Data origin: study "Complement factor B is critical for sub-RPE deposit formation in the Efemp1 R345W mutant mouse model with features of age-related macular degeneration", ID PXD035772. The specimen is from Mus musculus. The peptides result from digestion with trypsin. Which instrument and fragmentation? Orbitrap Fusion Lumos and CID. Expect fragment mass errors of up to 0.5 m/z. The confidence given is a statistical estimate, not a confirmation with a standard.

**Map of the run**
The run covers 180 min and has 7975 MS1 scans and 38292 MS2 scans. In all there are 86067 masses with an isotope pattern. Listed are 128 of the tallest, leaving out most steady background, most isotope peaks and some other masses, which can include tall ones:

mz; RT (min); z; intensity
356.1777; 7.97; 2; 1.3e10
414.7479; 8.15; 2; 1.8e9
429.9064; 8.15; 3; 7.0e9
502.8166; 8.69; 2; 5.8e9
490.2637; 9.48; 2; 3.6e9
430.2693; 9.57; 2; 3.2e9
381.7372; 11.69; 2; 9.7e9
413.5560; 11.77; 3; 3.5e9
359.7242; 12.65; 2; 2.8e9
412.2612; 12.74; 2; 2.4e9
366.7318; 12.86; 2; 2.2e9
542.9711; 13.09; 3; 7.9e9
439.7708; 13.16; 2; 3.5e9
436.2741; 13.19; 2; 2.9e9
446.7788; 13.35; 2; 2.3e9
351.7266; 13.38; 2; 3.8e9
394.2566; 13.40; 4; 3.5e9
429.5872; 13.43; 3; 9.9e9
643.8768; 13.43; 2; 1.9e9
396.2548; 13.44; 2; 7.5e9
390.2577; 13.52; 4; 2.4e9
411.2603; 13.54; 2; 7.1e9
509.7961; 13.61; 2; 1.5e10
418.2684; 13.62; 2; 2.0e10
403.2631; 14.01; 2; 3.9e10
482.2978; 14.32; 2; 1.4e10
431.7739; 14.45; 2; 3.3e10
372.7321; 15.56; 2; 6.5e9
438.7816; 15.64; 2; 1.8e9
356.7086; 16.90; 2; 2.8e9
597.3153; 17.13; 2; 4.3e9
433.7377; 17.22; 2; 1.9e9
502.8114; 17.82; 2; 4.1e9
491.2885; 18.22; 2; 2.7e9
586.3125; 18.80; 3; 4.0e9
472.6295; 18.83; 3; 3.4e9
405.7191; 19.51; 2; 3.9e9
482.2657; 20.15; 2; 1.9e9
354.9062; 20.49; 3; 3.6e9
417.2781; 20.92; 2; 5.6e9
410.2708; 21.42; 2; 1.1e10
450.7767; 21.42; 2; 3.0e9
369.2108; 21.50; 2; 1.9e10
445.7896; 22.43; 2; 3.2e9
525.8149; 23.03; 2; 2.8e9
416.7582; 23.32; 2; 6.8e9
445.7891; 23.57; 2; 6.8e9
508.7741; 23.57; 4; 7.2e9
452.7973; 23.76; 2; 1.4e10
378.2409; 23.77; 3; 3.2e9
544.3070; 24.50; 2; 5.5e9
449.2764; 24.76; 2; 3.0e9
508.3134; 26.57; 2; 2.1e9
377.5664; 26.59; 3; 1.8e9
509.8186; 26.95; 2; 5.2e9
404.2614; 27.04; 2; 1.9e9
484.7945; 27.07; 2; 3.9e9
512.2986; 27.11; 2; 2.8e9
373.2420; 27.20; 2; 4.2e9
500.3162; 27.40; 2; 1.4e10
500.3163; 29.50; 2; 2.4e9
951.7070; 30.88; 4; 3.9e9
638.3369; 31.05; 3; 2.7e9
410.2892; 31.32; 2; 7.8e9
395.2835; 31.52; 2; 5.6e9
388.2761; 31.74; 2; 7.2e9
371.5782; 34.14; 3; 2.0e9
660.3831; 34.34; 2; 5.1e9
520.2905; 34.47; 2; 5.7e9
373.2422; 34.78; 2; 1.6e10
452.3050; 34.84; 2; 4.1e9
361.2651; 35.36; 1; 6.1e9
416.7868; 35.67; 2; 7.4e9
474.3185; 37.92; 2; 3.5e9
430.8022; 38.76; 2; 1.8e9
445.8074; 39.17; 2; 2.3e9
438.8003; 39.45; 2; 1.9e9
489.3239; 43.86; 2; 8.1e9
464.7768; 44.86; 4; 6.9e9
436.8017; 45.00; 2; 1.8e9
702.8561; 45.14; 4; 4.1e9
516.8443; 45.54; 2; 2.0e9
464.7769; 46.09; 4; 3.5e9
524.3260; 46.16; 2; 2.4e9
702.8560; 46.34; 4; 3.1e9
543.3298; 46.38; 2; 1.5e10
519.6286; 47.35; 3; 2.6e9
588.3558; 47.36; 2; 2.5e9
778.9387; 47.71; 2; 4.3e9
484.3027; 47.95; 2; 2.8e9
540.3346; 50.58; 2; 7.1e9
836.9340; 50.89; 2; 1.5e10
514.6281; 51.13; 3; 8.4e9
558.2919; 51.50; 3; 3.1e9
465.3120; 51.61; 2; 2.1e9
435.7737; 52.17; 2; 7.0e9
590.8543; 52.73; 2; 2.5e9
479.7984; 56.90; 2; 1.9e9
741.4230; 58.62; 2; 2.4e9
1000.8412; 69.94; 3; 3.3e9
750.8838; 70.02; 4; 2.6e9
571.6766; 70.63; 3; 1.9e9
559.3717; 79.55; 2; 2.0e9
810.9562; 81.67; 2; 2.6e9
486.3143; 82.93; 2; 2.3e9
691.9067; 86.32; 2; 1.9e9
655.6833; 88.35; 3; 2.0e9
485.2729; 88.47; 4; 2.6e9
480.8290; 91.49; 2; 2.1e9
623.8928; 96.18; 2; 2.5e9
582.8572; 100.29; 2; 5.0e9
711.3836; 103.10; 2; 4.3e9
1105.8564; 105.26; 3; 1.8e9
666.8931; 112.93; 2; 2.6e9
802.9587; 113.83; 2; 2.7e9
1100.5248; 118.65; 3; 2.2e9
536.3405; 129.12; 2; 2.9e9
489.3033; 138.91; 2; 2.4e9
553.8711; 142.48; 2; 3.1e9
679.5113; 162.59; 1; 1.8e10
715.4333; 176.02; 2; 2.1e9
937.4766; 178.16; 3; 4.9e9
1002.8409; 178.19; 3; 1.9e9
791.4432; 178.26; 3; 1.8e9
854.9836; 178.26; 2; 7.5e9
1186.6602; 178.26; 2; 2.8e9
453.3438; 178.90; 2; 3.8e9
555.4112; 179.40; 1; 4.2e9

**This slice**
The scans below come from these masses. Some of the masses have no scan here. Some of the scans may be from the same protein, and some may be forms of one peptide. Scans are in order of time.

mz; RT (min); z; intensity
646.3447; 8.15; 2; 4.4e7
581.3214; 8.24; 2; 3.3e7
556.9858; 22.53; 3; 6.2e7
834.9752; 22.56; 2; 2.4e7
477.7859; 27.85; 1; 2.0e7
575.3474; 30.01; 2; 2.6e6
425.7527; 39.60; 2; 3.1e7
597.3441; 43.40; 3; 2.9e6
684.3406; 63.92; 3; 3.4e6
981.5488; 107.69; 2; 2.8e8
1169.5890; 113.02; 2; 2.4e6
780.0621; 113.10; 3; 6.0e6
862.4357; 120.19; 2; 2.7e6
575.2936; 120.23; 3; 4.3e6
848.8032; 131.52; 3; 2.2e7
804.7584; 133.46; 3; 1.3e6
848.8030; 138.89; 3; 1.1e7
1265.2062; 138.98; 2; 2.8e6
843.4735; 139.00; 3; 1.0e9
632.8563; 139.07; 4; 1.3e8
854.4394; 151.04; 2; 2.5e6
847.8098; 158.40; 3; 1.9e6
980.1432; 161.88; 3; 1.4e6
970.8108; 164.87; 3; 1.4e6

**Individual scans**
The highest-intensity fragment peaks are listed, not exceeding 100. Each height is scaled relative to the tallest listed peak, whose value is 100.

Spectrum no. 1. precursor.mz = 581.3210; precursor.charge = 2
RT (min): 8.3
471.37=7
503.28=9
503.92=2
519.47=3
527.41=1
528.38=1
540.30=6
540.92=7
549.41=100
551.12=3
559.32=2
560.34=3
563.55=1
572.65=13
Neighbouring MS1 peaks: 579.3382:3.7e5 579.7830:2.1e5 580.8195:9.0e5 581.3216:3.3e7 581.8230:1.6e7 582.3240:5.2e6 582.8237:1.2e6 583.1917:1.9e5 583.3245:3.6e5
Peak annotations: 572.65 is p-H2O++
Best match: [TMT6plex]-TQAGM[Oxidation]RPR [60%]

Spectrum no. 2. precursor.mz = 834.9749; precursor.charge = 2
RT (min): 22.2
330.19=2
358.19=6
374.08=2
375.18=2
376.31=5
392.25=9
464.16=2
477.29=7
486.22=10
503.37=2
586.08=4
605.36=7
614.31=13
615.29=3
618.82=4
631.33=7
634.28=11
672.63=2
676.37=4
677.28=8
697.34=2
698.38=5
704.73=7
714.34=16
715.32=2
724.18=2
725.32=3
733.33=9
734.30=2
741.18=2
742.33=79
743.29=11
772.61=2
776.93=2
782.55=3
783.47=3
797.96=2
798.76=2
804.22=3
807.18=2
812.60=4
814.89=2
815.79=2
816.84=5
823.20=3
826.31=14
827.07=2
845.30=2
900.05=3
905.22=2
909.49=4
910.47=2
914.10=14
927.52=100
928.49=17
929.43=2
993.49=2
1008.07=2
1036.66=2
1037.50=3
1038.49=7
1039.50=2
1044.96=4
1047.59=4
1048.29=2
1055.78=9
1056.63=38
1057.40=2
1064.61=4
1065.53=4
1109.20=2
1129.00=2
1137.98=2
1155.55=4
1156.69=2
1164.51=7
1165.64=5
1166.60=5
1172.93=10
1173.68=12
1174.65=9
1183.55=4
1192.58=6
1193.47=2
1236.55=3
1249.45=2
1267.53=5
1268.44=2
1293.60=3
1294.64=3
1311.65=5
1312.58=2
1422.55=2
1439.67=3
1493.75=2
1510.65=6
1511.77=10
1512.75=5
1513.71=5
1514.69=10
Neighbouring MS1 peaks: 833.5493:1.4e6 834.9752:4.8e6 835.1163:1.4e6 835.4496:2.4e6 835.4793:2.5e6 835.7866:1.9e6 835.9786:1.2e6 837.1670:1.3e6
Peak annotations: 376.31 is y1 +K[TMT6plex], 477.29 is y2 +T, 605.36 is y3 +Q, 676.37 is y4 +A, 733.33 is y5 +G, 927.52 is y7 +PP, 1183.55 is y9 +QQ, 1311.65 is y10 +Q, 486.22 is b2 +[TMT6plex]-QQ, 614.31 is b3 +Q, 742.33 is b4 +Q, 993.49 is b7 +PPG, 1064.61 is b8 +A, 1192.58 is b9 +Q, 1293.60 is b10 +T, 909.49 is y7-H2O, 1037.50 is y8-H2O, 1038.49 is y8-NH3, 725.32 is b4-NH3, 1047.59 is b8-NH3, 330.19 is a1, 714.34 is a4, 615.29 is b3 isotope, 734.30 is y5 isotope, 743.29 is b4 isotope, 928.49 is y7 isotope, 1039.50 is y8-NH3 isotope, 1193.47 is b9 isotope, 1312.58 is y10 isotope
Best match: [TMT6plex]-QQQQPPGAQTK[TMT6plex] [99%]

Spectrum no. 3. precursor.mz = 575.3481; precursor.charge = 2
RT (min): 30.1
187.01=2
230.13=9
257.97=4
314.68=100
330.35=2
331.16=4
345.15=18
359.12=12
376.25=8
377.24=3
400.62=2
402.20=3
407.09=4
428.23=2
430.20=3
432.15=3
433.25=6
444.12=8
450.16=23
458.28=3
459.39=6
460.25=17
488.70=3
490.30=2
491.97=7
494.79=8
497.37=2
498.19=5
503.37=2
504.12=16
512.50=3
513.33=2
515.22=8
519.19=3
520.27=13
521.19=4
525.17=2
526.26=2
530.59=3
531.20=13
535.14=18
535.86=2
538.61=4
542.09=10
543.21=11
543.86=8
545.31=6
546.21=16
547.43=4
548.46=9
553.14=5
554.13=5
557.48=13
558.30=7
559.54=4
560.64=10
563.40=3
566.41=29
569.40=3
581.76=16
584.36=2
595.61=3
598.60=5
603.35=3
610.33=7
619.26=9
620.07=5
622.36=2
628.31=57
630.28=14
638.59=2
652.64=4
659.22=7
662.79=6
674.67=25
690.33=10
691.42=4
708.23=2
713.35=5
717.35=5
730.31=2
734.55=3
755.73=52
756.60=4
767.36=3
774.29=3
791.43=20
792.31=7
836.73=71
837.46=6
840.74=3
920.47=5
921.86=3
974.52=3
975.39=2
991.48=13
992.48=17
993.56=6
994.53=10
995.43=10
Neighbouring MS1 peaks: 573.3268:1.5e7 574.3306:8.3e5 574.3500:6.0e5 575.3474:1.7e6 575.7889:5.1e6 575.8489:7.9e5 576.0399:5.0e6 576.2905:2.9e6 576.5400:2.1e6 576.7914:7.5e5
Peak annotations: 376.25 is y1 +K[TMT6plex], 433.25 is y2 +G, 520.27 is y3 +S, 619.26 is y4 +V, 690.33 is y5 +A, 791.43 is y6 +T, 359.12 is b1 +[TMT6plex]-E, 460.25 is b2 +T, 531.20 is b3 +A, 630.28 is b4 +V, 717.35 is b5 +S, 774.29 is b6 +G, 331.16 is a1, 432.15 is a2, 566.41 is p-H2O++, 521.19 is y3 isotope, 620.07 is y4 isotope, 691.42 is y5 isotope, 792.31 is y6 isotope
Best match: [TMT6plex]-ETAVSGK[TMT6plex] [90%]

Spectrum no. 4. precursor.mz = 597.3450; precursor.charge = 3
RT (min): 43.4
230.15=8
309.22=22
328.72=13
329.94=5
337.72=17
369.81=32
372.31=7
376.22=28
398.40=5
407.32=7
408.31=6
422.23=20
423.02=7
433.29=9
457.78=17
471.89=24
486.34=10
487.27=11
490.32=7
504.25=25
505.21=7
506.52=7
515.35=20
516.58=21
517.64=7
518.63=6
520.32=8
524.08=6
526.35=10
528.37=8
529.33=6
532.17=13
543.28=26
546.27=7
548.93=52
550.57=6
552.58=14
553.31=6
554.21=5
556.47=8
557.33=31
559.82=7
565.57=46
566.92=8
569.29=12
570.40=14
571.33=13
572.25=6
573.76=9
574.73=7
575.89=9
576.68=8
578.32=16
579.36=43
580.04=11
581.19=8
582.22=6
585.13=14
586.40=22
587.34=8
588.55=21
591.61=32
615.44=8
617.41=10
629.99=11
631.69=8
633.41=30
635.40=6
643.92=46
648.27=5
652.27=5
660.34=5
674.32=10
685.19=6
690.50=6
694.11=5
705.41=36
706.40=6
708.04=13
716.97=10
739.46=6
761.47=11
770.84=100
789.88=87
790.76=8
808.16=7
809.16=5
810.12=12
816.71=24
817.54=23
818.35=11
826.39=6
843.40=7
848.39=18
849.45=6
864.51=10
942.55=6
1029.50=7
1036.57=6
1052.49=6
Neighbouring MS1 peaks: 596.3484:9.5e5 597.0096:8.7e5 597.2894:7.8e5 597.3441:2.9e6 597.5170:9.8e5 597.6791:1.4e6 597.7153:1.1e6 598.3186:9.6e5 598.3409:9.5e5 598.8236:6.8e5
Peak annotations: 376.22 is y1 +K[TMT6plex], 504.25 is y2 +Q, 633.41 is y3 +E, 761.47 is y4 +Q, 848.39 is y5 +S, 843.40 is b5, 422.23 is b5++, 942.55 is b6 +V, 471.89 is b6++, 1029.50 is b7 +S, 579.36 is b8++ +Q, 643.92 is b9++ +E, 708.04 is b10++ +Q, 826.39 is b5-NH3, 570.40 is b8-H2O++, 487.27 is a2 or y2-NH3, 515.35 is b2 or b7++, 591.61 is p-H2O+++, 505.21 is y2 isotope, 849.45 is y5 isotope
Best match: [TMT6plex]-RELSQVSQEQK[TMT6plex] [99%]

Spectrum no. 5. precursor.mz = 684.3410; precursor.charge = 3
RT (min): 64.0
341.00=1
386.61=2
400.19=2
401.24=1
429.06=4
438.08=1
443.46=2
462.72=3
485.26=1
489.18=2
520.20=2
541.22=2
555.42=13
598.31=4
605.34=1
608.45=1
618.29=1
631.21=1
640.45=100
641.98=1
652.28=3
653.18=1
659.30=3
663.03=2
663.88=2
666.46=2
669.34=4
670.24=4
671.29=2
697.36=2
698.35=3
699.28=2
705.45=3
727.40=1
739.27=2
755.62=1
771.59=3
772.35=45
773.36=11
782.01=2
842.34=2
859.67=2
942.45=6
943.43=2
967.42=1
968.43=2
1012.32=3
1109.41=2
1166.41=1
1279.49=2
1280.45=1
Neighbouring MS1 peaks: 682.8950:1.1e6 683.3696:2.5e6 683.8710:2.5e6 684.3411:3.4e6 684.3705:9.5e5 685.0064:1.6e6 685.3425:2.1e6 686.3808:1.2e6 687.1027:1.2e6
Peak annotations: 541.22 is y5, 598.31 is y6 +G, 1012.32 is y10, 1109.41 is y11 +P, 555.42 is y11++, 1279.49 is y13 +P[Oxidation]G, 640.45 is y13++, 782.01 is y16++ +P[Oxidation]GL, 659.30 is b5, 772.35 is b6 +L, 942.45 is b8 +P[Oxidation]G, 773.36 is b6 isotope, 943.43 is b8 isotope, 1280.45 is y13 isotope
Best match: [TMT6plex]-TGTP[Oxidation]GLP[Oxidation]GPP[Oxidation]GPM[Oxidation]GPPGDR [55%]; else [TMT6plex]-TGTP[Oxidation]GLP[Oxidation]GPP[Oxidation]GP[Oxidation]MGPPGDR [15%]

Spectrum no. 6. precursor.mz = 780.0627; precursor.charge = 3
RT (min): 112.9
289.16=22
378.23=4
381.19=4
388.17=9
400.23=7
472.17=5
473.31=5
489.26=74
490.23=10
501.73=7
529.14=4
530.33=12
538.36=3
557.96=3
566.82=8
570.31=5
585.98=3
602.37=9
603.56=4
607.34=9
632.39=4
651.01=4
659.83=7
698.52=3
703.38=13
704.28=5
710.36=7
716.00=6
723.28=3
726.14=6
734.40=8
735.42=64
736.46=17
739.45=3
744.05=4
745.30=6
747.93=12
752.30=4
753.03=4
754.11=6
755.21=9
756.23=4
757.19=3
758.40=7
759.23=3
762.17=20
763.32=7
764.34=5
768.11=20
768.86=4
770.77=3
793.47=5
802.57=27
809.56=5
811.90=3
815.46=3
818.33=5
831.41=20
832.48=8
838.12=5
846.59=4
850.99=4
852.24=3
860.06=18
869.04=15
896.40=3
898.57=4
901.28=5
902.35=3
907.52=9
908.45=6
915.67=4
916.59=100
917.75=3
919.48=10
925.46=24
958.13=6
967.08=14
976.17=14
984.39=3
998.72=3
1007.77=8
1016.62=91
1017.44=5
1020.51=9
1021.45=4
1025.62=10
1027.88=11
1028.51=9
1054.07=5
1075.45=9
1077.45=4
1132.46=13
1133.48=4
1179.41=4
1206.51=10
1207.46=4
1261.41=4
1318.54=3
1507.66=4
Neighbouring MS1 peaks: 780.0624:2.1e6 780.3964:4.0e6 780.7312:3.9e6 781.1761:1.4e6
Peak annotations: 289.16 is y3 +GGR, 388.17 is y4 +V, 489.26 is y5 +T, 602.37 is y6 +I, 703.38 is y7 +T, 831.41 is y8 +Q, 1075.45 is y10 +N[Deamidated]E, 538.36 is y10++, 1132.46 is y11 +G, 566.82 is y11++, 1318.54 is y13 +GE, 659.83 is y13++, 710.36 is y14++ +T, 802.57 is y16++ +PS, 607.34 is b3 +[TMT6plex]-ITY, 735.42 is b4 +Q, 919.48 is b6 +PS, 1020.51 is b7 +T, 1077.45 is b8 +G, 1206.51 is b9 +E, 632.39 is b10++ +G, 1507.66 is b12 +N[Deamidated]E, 818.33 is b13++ +Q, 869.04 is b14++ +T, 925.46 is b15++ +I, 976.17 is b16++ +T, 1025.62 is b17++ +V, 1054.07 is b18++ +G, 815.46 is b5-NH3, 860.06 is b14-H2O++, 916.59 is b15-H2O++, 967.08 is b16-H2O++, 1016.62 is b17-H2O++, 490.23 is y5 isotope, 603.56 is y6 isotope, 704.28 is y7 isotope, 736.46 is b4 isotope, 1021.45 is b7 isotope, 1133.48 is y11 isotope, 1207.46 is b9 isotope
Best match: [TMT6plex]-ITYQPSTGEGN[Deamidated]EQTITVGGR [90%]; else [TMT6plex]-ITYQPSTGEGNEQ[Deamidated]TITVGGR [5%]

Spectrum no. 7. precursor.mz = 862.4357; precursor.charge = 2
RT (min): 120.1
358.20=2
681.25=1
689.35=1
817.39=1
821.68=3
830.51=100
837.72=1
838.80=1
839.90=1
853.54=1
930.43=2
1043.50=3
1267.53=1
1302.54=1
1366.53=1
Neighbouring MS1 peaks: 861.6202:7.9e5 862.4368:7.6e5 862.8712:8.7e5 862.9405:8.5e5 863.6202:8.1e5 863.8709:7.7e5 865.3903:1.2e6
Peak annotations: 358.20 is b1 +[TMT6plex]-Q, 689.35 is b4 +VCE, 817.39 is b5 +Q, 930.43 is b6 +L, 1043.50 is b7 +I
Best match: [TMT6plex]-QVCEQLISGQM[Oxidation]SR [90%]

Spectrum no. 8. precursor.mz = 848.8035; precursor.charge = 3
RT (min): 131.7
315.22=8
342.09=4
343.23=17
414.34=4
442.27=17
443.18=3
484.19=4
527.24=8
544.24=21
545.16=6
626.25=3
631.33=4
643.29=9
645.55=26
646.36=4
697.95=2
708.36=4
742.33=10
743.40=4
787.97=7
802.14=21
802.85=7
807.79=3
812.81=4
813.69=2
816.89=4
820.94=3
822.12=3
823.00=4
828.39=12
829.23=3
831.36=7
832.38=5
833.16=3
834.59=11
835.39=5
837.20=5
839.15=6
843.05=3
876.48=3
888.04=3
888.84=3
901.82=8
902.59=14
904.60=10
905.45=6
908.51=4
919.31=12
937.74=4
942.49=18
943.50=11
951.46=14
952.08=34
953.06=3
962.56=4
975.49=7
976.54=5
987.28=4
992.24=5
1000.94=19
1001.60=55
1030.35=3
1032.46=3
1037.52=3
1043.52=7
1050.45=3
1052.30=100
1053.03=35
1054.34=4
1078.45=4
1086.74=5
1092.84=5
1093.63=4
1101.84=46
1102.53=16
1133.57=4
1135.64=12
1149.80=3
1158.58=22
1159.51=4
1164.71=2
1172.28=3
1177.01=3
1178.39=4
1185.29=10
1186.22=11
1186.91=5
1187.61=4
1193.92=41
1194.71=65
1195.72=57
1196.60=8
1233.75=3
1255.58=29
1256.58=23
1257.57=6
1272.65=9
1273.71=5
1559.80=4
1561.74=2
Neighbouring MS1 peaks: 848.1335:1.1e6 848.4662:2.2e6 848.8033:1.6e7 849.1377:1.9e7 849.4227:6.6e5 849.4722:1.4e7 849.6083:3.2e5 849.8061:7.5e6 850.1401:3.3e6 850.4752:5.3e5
Peak annotations: no ion series assigned
Best match: no peptide assigned

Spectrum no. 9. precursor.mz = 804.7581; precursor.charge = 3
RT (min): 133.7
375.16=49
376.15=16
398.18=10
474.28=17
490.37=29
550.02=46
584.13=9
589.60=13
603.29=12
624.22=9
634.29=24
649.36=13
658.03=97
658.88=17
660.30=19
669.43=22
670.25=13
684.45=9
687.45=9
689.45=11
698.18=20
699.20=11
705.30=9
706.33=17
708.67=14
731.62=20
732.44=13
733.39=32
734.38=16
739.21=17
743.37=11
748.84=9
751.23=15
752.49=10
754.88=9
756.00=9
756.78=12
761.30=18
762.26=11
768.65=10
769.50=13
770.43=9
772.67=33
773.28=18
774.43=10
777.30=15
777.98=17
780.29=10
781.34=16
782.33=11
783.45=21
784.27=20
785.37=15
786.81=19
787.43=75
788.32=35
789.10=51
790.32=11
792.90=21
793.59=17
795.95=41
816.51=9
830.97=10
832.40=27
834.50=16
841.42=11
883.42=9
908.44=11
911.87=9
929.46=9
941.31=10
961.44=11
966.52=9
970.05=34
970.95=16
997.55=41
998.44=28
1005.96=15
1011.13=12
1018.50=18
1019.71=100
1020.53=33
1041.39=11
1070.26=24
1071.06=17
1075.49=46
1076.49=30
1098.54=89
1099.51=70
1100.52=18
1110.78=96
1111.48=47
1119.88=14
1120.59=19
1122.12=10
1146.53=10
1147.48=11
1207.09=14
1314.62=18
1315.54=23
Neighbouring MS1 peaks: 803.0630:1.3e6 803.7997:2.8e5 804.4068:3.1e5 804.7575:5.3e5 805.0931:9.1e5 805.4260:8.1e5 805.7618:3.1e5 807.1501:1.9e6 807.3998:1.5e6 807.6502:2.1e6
Peak annotations: 375.16 is y3 +TVR, 474.28 is y4 +V, 603.29 is y5 +E, 832.40 is y7 +TQ, 961.44 is y8 +E, 1018.50 is y9 +G, 1075.49 is y10 +G, 1146.53 is y11 +A, 1314.62 is y13 +PA, 658.03 is y13++, 634.29 is b3 +[TMT6plex]-QYL, 733.39 is b4 +V, 834.50 is b5 +T, 997.55 is b6 +Y, 1098.54 is b7 +T, 669.43 is b10++ +PAA, 841.42 is b14++, 970.05 is b16++ +QE, 1019.71 is b17++ +V, 1070.26 is b18++ +T, 1110.78 is b19-H2O++, 376.15 is y3 isotope, 734.38 is b4 isotope, 998.44 is b6 isotope, 1076.49 is y10 isotope, 1099.51 is b7 isotope
Best match: [TMT6plex]-QYLVTYTPAAGGETQEVTVR [99%]

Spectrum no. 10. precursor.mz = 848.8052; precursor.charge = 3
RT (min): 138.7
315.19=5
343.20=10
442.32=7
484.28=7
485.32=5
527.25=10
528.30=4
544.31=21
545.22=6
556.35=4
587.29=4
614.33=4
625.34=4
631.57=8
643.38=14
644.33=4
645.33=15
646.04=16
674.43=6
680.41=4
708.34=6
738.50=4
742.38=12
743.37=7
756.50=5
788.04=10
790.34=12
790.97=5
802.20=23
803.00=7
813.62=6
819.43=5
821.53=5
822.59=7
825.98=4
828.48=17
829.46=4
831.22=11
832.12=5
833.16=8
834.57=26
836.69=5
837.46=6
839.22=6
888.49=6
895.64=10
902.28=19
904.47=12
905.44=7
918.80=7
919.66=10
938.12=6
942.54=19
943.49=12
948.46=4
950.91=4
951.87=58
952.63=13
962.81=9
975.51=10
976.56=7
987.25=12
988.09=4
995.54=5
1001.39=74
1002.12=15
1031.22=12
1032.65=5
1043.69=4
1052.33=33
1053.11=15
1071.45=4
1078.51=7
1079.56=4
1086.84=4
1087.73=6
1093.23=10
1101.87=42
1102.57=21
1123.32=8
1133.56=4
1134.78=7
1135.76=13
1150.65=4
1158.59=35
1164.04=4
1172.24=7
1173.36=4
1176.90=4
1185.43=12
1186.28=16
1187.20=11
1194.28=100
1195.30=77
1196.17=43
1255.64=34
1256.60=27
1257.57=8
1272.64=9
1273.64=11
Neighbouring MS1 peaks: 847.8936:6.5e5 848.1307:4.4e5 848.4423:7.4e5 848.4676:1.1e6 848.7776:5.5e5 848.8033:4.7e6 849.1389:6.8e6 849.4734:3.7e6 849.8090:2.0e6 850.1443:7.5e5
Peak annotations: no ion series assigned
Best match: not identified

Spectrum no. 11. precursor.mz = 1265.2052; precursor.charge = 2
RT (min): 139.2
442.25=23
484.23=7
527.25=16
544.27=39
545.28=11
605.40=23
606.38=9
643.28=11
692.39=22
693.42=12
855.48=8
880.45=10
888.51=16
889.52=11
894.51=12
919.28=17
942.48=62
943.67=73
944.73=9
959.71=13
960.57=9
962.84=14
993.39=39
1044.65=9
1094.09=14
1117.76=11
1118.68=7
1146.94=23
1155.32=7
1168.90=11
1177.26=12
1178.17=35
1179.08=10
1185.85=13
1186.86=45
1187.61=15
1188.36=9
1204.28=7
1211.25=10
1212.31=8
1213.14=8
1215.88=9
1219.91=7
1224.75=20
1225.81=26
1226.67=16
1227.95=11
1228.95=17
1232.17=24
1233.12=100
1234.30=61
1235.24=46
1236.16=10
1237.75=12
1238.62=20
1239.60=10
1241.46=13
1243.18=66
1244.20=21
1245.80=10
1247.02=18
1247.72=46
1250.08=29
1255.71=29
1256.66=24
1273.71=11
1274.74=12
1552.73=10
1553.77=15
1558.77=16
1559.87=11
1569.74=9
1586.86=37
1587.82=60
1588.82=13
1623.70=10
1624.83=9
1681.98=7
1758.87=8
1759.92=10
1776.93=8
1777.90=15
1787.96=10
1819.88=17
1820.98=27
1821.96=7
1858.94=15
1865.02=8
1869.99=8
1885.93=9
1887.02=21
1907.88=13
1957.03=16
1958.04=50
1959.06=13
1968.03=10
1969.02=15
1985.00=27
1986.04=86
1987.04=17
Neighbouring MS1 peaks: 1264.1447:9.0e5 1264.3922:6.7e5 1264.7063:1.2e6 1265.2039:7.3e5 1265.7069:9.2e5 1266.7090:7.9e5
Peak annotations: 544.27 is y5, 643.28 is y6 +V, 855.48 is y8 +IV, 942.48 is y9 +S, 1569.74 is y15, 919.28 is y18++ +PVA, 442.25 is b2 +[TMT6plex]-IV, 605.40 is b3 +Y, 692.39 is b4 +S, 888.51 is b6 +PV, 1117.76 is b9 +AGT, 1273.71 is b10 +R, 1586.86 is b13 +PSE, 1885.93 is b16 +SIV, 943.67 is b16++, 1985.00 is b17 +V, 993.39 is b17++, 527.25 is y5-NH3, 1238.62 is y12-NH3, 1968.03 is b17-NH3, 1245.80 is a10, 545.28 is y5 isotope, 606.38 is b3 isotope, 693.42 is b4 isotope, 889.52 is b6 isotope, 1118.68 is b9 isotope, 1239.60 is y12-NH3 isotope
Best match: [TMT6plex]-IVYSPVAGTRPSESIVVPGNTR isolated at M+1 [99%]

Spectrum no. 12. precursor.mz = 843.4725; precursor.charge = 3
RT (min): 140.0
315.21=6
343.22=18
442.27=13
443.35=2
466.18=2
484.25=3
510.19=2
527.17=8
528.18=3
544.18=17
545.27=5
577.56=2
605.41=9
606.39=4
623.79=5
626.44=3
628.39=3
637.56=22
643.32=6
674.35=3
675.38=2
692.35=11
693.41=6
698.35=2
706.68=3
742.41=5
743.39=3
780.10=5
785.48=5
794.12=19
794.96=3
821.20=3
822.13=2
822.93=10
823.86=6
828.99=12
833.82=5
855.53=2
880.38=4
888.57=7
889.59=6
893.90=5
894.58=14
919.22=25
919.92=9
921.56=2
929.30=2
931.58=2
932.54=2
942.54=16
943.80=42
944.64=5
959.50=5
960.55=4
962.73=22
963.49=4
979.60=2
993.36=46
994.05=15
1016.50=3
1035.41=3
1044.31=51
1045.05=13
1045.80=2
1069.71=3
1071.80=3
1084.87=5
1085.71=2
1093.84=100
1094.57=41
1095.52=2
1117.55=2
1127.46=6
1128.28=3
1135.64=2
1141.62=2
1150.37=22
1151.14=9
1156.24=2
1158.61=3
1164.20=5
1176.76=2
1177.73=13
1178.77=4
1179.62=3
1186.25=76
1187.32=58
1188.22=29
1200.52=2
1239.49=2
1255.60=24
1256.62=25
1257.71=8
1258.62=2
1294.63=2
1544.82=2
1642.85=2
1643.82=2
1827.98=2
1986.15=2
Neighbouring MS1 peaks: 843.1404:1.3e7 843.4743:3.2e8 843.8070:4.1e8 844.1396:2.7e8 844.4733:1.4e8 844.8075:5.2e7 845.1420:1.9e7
Peak annotations: 544.18 is y5, 643.32 is y6 +V, 742.41 is y7 +V, 855.53 is y8 +I, 942.54 is y9 +S, 1158.61 is y11 +SE, 1255.60 is y12 +P, 628.39 is y12++, 919.22 is y18++, 962.73 is y19++ +S, 1044.31 is y20++ +Y, 1093.84 is y21++ +V, 343.22 is b1 +[TMT6plex]-I, 442.27 is b2 +V, 605.41 is b3 +Y, 692.35 is b4 +S, 888.57 is b6 +PV, 959.50 is b7 +A, 1016.50 is b8 +G, 1117.55 is b9 +T, 637.56 is b10++ +R, 794.12 is b13++ +PSE, 893.90 is b15++ +SI, 943.80 is b16++ +V, 993.36 is b17++ +V, 1177.73 is b21++, 527.17 is y5-NH3, 674.35 is b4-H2O, 1256.62 is b10-NH3, 315.21 is a1, 443.35 is b2 isotope, 528.18 is y5-NH3 isotope, 545.27 is y5 isotope, 606.39 is b3 isotope, 675.38 is b4-H2O isotope, 693.41 is b4 isotope, 743.39 is y7 isotope, 960.55 is b7 isotope, 1257.71 is b10-NH3 isotope
Best match: [TMT6plex]-IVYSPVAGTRPSESIVVPGNTR [99%]

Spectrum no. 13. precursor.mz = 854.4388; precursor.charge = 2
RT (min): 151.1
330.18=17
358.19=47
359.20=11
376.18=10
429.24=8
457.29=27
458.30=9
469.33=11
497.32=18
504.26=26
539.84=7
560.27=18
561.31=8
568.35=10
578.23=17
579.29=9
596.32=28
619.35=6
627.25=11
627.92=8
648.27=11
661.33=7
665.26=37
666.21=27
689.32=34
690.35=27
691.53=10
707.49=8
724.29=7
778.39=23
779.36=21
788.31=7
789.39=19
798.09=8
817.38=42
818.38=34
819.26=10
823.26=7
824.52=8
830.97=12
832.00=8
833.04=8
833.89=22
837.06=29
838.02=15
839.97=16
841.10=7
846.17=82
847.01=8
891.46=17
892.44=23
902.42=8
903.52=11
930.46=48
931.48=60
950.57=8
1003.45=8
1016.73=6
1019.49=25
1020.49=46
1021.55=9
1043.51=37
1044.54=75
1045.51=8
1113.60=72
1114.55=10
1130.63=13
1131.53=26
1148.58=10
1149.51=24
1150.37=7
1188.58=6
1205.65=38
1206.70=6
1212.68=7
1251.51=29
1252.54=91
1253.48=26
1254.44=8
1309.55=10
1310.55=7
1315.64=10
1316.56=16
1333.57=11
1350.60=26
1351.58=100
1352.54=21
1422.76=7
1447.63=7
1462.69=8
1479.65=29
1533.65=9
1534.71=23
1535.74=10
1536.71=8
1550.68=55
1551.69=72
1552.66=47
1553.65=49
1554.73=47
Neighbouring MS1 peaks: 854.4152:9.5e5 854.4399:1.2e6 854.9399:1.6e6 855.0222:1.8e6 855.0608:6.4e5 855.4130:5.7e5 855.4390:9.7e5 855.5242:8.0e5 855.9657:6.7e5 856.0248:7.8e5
Against scan 7, the neutral mass is about 15.99 Da lighter. The peaks in common include scan 7's b1, b4, b5, b6 and b7.
Peak annotations: 578.23 is y5, 665.26 is y6 +S, 778.39 is y7 +I, 891.46 is y8 +L, 1019.49 is y9 +Q, 1148.58 is y10 +E, 1251.51 is y11 +C, 1350.60 is y12 +V, 358.19 is b1 +[TMT6plex]-Q, 457.29 is b2 +V, 560.27 is b3 +C, 689.32 is b4 +E, 817.38 is b5 +Q, 930.46 is b6 +L, 1043.51 is b7 +I, 1130.63 is b8 +S, 1315.64 is b10 +GQ, 1533.65 is b12 +MS, 376.18 is y3-NH3, 648.27 is y6-NH3, 1131.53 is y10-NH3, 1333.57 is y12-NH3, 330.18 is a1, 429.24 is a2, 661.33 is a4, 789.39 is a5, 902.42 is a6, 359.20 is b1 isotope, 458.30 is b2 isotope, 579.29 is y5 isotope
Best match: [TMT6plex]-QVCEQLISGQMSR [99%]

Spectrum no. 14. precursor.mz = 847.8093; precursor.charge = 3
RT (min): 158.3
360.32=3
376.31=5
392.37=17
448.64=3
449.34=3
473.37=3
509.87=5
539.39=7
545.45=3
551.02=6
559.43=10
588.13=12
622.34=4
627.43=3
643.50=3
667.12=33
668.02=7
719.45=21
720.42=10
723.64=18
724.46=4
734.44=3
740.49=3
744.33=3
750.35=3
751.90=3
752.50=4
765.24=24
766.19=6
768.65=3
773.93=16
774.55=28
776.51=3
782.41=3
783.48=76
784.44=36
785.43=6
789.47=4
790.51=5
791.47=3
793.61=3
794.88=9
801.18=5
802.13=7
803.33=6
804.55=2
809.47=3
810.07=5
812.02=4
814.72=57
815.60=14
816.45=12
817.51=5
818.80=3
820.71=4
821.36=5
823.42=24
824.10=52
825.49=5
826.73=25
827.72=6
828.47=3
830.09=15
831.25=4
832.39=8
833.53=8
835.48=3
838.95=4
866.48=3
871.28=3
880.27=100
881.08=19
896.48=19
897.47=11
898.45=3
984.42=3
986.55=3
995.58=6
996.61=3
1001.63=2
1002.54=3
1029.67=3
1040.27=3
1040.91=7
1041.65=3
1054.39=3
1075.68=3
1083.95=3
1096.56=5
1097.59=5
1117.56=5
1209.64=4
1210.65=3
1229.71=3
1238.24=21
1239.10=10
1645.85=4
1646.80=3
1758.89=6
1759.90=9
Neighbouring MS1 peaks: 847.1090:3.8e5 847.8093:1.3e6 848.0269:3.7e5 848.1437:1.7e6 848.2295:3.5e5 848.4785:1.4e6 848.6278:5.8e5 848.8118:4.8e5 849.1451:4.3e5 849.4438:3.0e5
Peak annotations: 376.31 is y1 +K[TMT6plex], 539.39 is y2 +Y, 783.48 is y4 +PM[Oxidation], 392.37 is y4++, 896.48 is y5 +L, 995.58 is y6 +V, 1096.56 is y7 +T, 1209.64 is y8 +I, 794.88 is y11++ +TYD, 627.43 is b3 +[TMT6plex]-RLQ, 667.12 is b9++, 723.64 is b10++ +I, 773.93 is b11++ +T, 1645.85 is b12 +V, 823.42 is b12++, 1758.89 is b13 +L, 880.27 is b13++, 835.48 is b5-NH3, 814.72 is b12-H2O++, 784.44 is y4 isotope, 897.47 is y5 isotope, 996.61 is y6 isotope, 1210.65 is y8 isotope, 1646.80 is b12 isotope
Best match: [TMT6plex]-RLQPQTTYDITVLPM[Oxidation]YK[TMT6plex] [99%]

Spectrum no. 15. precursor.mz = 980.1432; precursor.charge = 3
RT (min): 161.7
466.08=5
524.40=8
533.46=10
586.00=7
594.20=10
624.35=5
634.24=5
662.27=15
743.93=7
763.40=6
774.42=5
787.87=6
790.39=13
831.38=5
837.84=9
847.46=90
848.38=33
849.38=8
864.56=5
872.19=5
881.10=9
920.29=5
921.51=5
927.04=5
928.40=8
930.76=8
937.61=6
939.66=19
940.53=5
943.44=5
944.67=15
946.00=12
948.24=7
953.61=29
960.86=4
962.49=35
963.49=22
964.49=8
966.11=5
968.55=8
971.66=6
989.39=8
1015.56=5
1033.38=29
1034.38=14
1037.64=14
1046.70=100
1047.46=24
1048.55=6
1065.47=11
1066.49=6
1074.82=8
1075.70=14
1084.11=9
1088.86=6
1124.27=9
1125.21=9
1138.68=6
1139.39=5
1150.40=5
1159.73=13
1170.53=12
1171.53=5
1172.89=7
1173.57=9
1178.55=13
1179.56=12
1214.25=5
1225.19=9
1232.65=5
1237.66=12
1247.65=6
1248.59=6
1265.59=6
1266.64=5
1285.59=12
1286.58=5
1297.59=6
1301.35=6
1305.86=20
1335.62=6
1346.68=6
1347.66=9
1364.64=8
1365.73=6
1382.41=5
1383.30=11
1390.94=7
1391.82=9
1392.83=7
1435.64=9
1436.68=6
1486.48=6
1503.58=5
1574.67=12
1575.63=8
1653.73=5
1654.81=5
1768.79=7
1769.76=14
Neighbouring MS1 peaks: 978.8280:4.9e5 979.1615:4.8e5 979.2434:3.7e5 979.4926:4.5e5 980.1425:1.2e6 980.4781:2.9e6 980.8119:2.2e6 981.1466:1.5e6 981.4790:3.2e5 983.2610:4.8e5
Peak annotations: 466.08 is y3 +QYR, 594.20 is y4 +Q, 790.39 is y6 +PV, 847.46 is y7 +G, 962.49 is y8 +D, 1033.38 is y9 +A, 1170.53 is y10 +H, 1285.59 is y11 +D, 1503.58 is y12 +W[Dioxidation], 1574.67 is y13 +A, 787.87 is y13++, 837.84 is y14++ +V, 881.10 is y15++ +S, 937.61 is y16++ +L, 1305.86 is y23++, 662.27 is b4, 763.40 is b5 +T, 864.56 is b6 +T, 1065.47 is b8 +NS, 1178.55 is b9 +L, 1265.59 is b10 +S, 1364.64 is b11 +V, 1435.64 is b12 +A, 1653.73 is b13 +W[Dioxidation], 1768.79 is b14 +D, 953.61 is b15++ +H, 1046.70 is b17++ +AD, 1301.35 is b22++, 1015.56 is y9-H2O, 928.40 is y16-H2O++, 1247.65 is b10-H2O, 1346.68 is b11-H2O, 1347.66 is b11-NH3, 944.67 is b15-H2O++, 533.46 is b3 or b8++, 848.38 is y7 isotope, 963.49 is y8 isotope, 1034.38 is y9 isotope, 1066.49 is b8 isotope, 1171.53 is y10 isotope, 1179.56 is b9 isotope, 1266.64 is b10 isotope, 1286.58 is y11 isotope, 1365.73 is b11 isotope, 1436.68 is b12 isotope, 1575.63 is y13 isotope, 1654.81 is b13 isotope
Best match: [TMT6plex]-VFGETTNSLSVAW[Dioxidation]DHADGPVQQYR [90%]

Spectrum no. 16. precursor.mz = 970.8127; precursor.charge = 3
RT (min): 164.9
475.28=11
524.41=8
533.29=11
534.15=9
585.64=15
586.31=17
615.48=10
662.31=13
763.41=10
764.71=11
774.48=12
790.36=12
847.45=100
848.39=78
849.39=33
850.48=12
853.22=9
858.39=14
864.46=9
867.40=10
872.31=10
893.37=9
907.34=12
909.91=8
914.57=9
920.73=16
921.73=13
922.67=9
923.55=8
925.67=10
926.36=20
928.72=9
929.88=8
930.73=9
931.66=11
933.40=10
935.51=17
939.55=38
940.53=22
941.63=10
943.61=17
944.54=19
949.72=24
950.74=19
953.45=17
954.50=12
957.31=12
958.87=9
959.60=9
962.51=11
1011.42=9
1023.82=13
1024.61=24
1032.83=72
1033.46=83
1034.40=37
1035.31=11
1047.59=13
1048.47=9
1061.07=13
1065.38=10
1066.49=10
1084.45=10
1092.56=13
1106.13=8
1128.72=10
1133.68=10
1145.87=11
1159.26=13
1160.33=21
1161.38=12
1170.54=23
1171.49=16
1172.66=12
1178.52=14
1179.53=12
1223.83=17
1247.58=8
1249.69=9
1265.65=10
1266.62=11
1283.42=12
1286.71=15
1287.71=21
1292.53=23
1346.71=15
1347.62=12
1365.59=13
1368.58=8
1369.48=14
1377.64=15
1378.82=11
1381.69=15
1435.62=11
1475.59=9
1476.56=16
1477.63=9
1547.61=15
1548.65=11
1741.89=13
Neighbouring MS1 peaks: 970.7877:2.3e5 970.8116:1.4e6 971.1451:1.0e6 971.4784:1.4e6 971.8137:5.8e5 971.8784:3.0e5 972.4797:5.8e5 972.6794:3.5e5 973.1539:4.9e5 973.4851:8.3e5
Compared with scan 15, this peptide measures about 27.99 Da lighter. The peaks in common include that scan's b9, b10, b12, y6, y7, y8, y9 and y10. Shifted by that mass, divided by the ion's charge: scan 15's b15++ to 939.55, b17++ to 1032.83, y12 to 1475.59.
Peak annotations: 790.36 is y6, 847.45 is y7 +G, 962.51 is y8 +D, 1033.46 is y9 +A, 1170.54 is y10 +H, 1475.59 is y12 +W[Trp->Kynurenin]D, 533.29 is b3 +[TMT6plex]-VFG, 662.31 is b4 +E, 763.41 is b5 +T, 864.46 is b6 +T, 1065.38 is b8 +NS, 1178.52 is b9 +L, 1265.65 is b10 +S, 1435.62 is b12 +VA, 939.55 is b15++ +W[Trp->Kynurenin]DH, 1032.83 is b17++ +AD, 1061.07 is b18++ +G, 1159.26 is b20++ +PV, 1368.58 is b23++ +QQY, 1047.59 is b8-H2O, 1247.58 is b10-H2O, 1346.71 is b11-H2O, 1034.40 is y9 isotope, 1048.47 is b8-H2O isotope, 1171.49 is y10 isotope, 1179.53 is b9 isotope, 1347.62 is b11-H2O isotope
Best match: [TMT6plex]-VFGETTNSLSVAW[Trp->Kynurenin]DHADGPVQQYR [85%]

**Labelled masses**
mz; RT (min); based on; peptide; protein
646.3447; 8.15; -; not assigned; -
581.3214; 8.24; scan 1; [TMT6plex]-TQAGM[Oxidation]RPR (uncertain); Col12a1, if the peptide is right
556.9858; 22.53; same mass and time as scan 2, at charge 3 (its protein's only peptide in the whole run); [TMT6plex]-QQQQPPGAQTK[TMT6plex]; Crx (rests on one peptide)
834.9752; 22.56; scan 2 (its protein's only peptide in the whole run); [TMT6plex]-QQQQPPGAQTK[TMT6plex]; Crx (rests on one peptide)
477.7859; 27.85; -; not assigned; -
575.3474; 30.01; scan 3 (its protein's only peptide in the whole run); [TMT6plex]-ETAVSGK[TMT6plex]; Fbxo38 (rests on one peptide)
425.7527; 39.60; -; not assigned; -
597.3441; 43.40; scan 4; [TMT6plex]-RELSQVSQEQK[TMT6plex]; Cgnl1
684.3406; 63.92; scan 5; [TMT6plex]-TGTP[Oxidation]GLP[Oxidation]GPP[Oxidation]GPM[Oxidation]GPPGDR (uncertain); Col12a1, if the peptide is right
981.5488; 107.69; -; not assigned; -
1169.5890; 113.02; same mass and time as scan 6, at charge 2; [TMT6plex]-ITYQPSTGEGN[Deamidated]EQTITVGGR (site uncertain); Col12a1
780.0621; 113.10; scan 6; [TMT6plex]-ITYQPSTGEGN[Deamidated]EQTITVGGR (site uncertain); Col12a1
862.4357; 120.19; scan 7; [TMT6plex]-QVCEQLISGQM[Oxidation]SR; Col12a1
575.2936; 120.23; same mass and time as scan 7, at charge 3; [TMT6plex]-QVCEQLISGQM[Oxidation]SR; Col12a1
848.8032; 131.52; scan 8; not assigned; -
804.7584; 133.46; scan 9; [TMT6plex]-QYLVTYTPAAGGETQEVTVR; Col12a1
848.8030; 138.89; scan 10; not assigned; -
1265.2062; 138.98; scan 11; [TMT6plex]-IVYSPVAGTRPSESIVVPGNTR isolated at M+1; Col12a1
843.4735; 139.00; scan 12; [TMT6plex]-IVYSPVAGTRPSESIVVPGNTR; Col12a1
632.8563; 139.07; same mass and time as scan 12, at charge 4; [TMT6plex]-IVYSPVAGTRPSESIVVPGNTR; Col12a1
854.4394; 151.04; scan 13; [TMT6plex]-QVCEQLISGQMSR; Col12a1
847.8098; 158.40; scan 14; [TMT6plex]-RLQPQTTYDITVLPM[Oxidation]YK[TMT6plex]; Col12a1
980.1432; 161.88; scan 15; [TMT6plex]-VFGETTNSLSVAW[Dioxidation]DHADGPVQQYR; Col12a1
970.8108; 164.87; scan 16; [TMT6plex]-VFGETTNSLSVAW[Trp->Kynurenin]DHADGPVQQYR; Col12a1

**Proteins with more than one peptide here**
- Scans 6, 7, 9, 11, 12, 13, 14, 15 and 16: 6 peptides of Collagen alpha-1(XII) chain (Col12a1, Q60847). These scans cover residues 843-862, 1054-1070, 1787-1806, 1968-1989, 2035-2058 and 2912-2924 of its 3120 residues. Scans 1 and 5 may belong here too.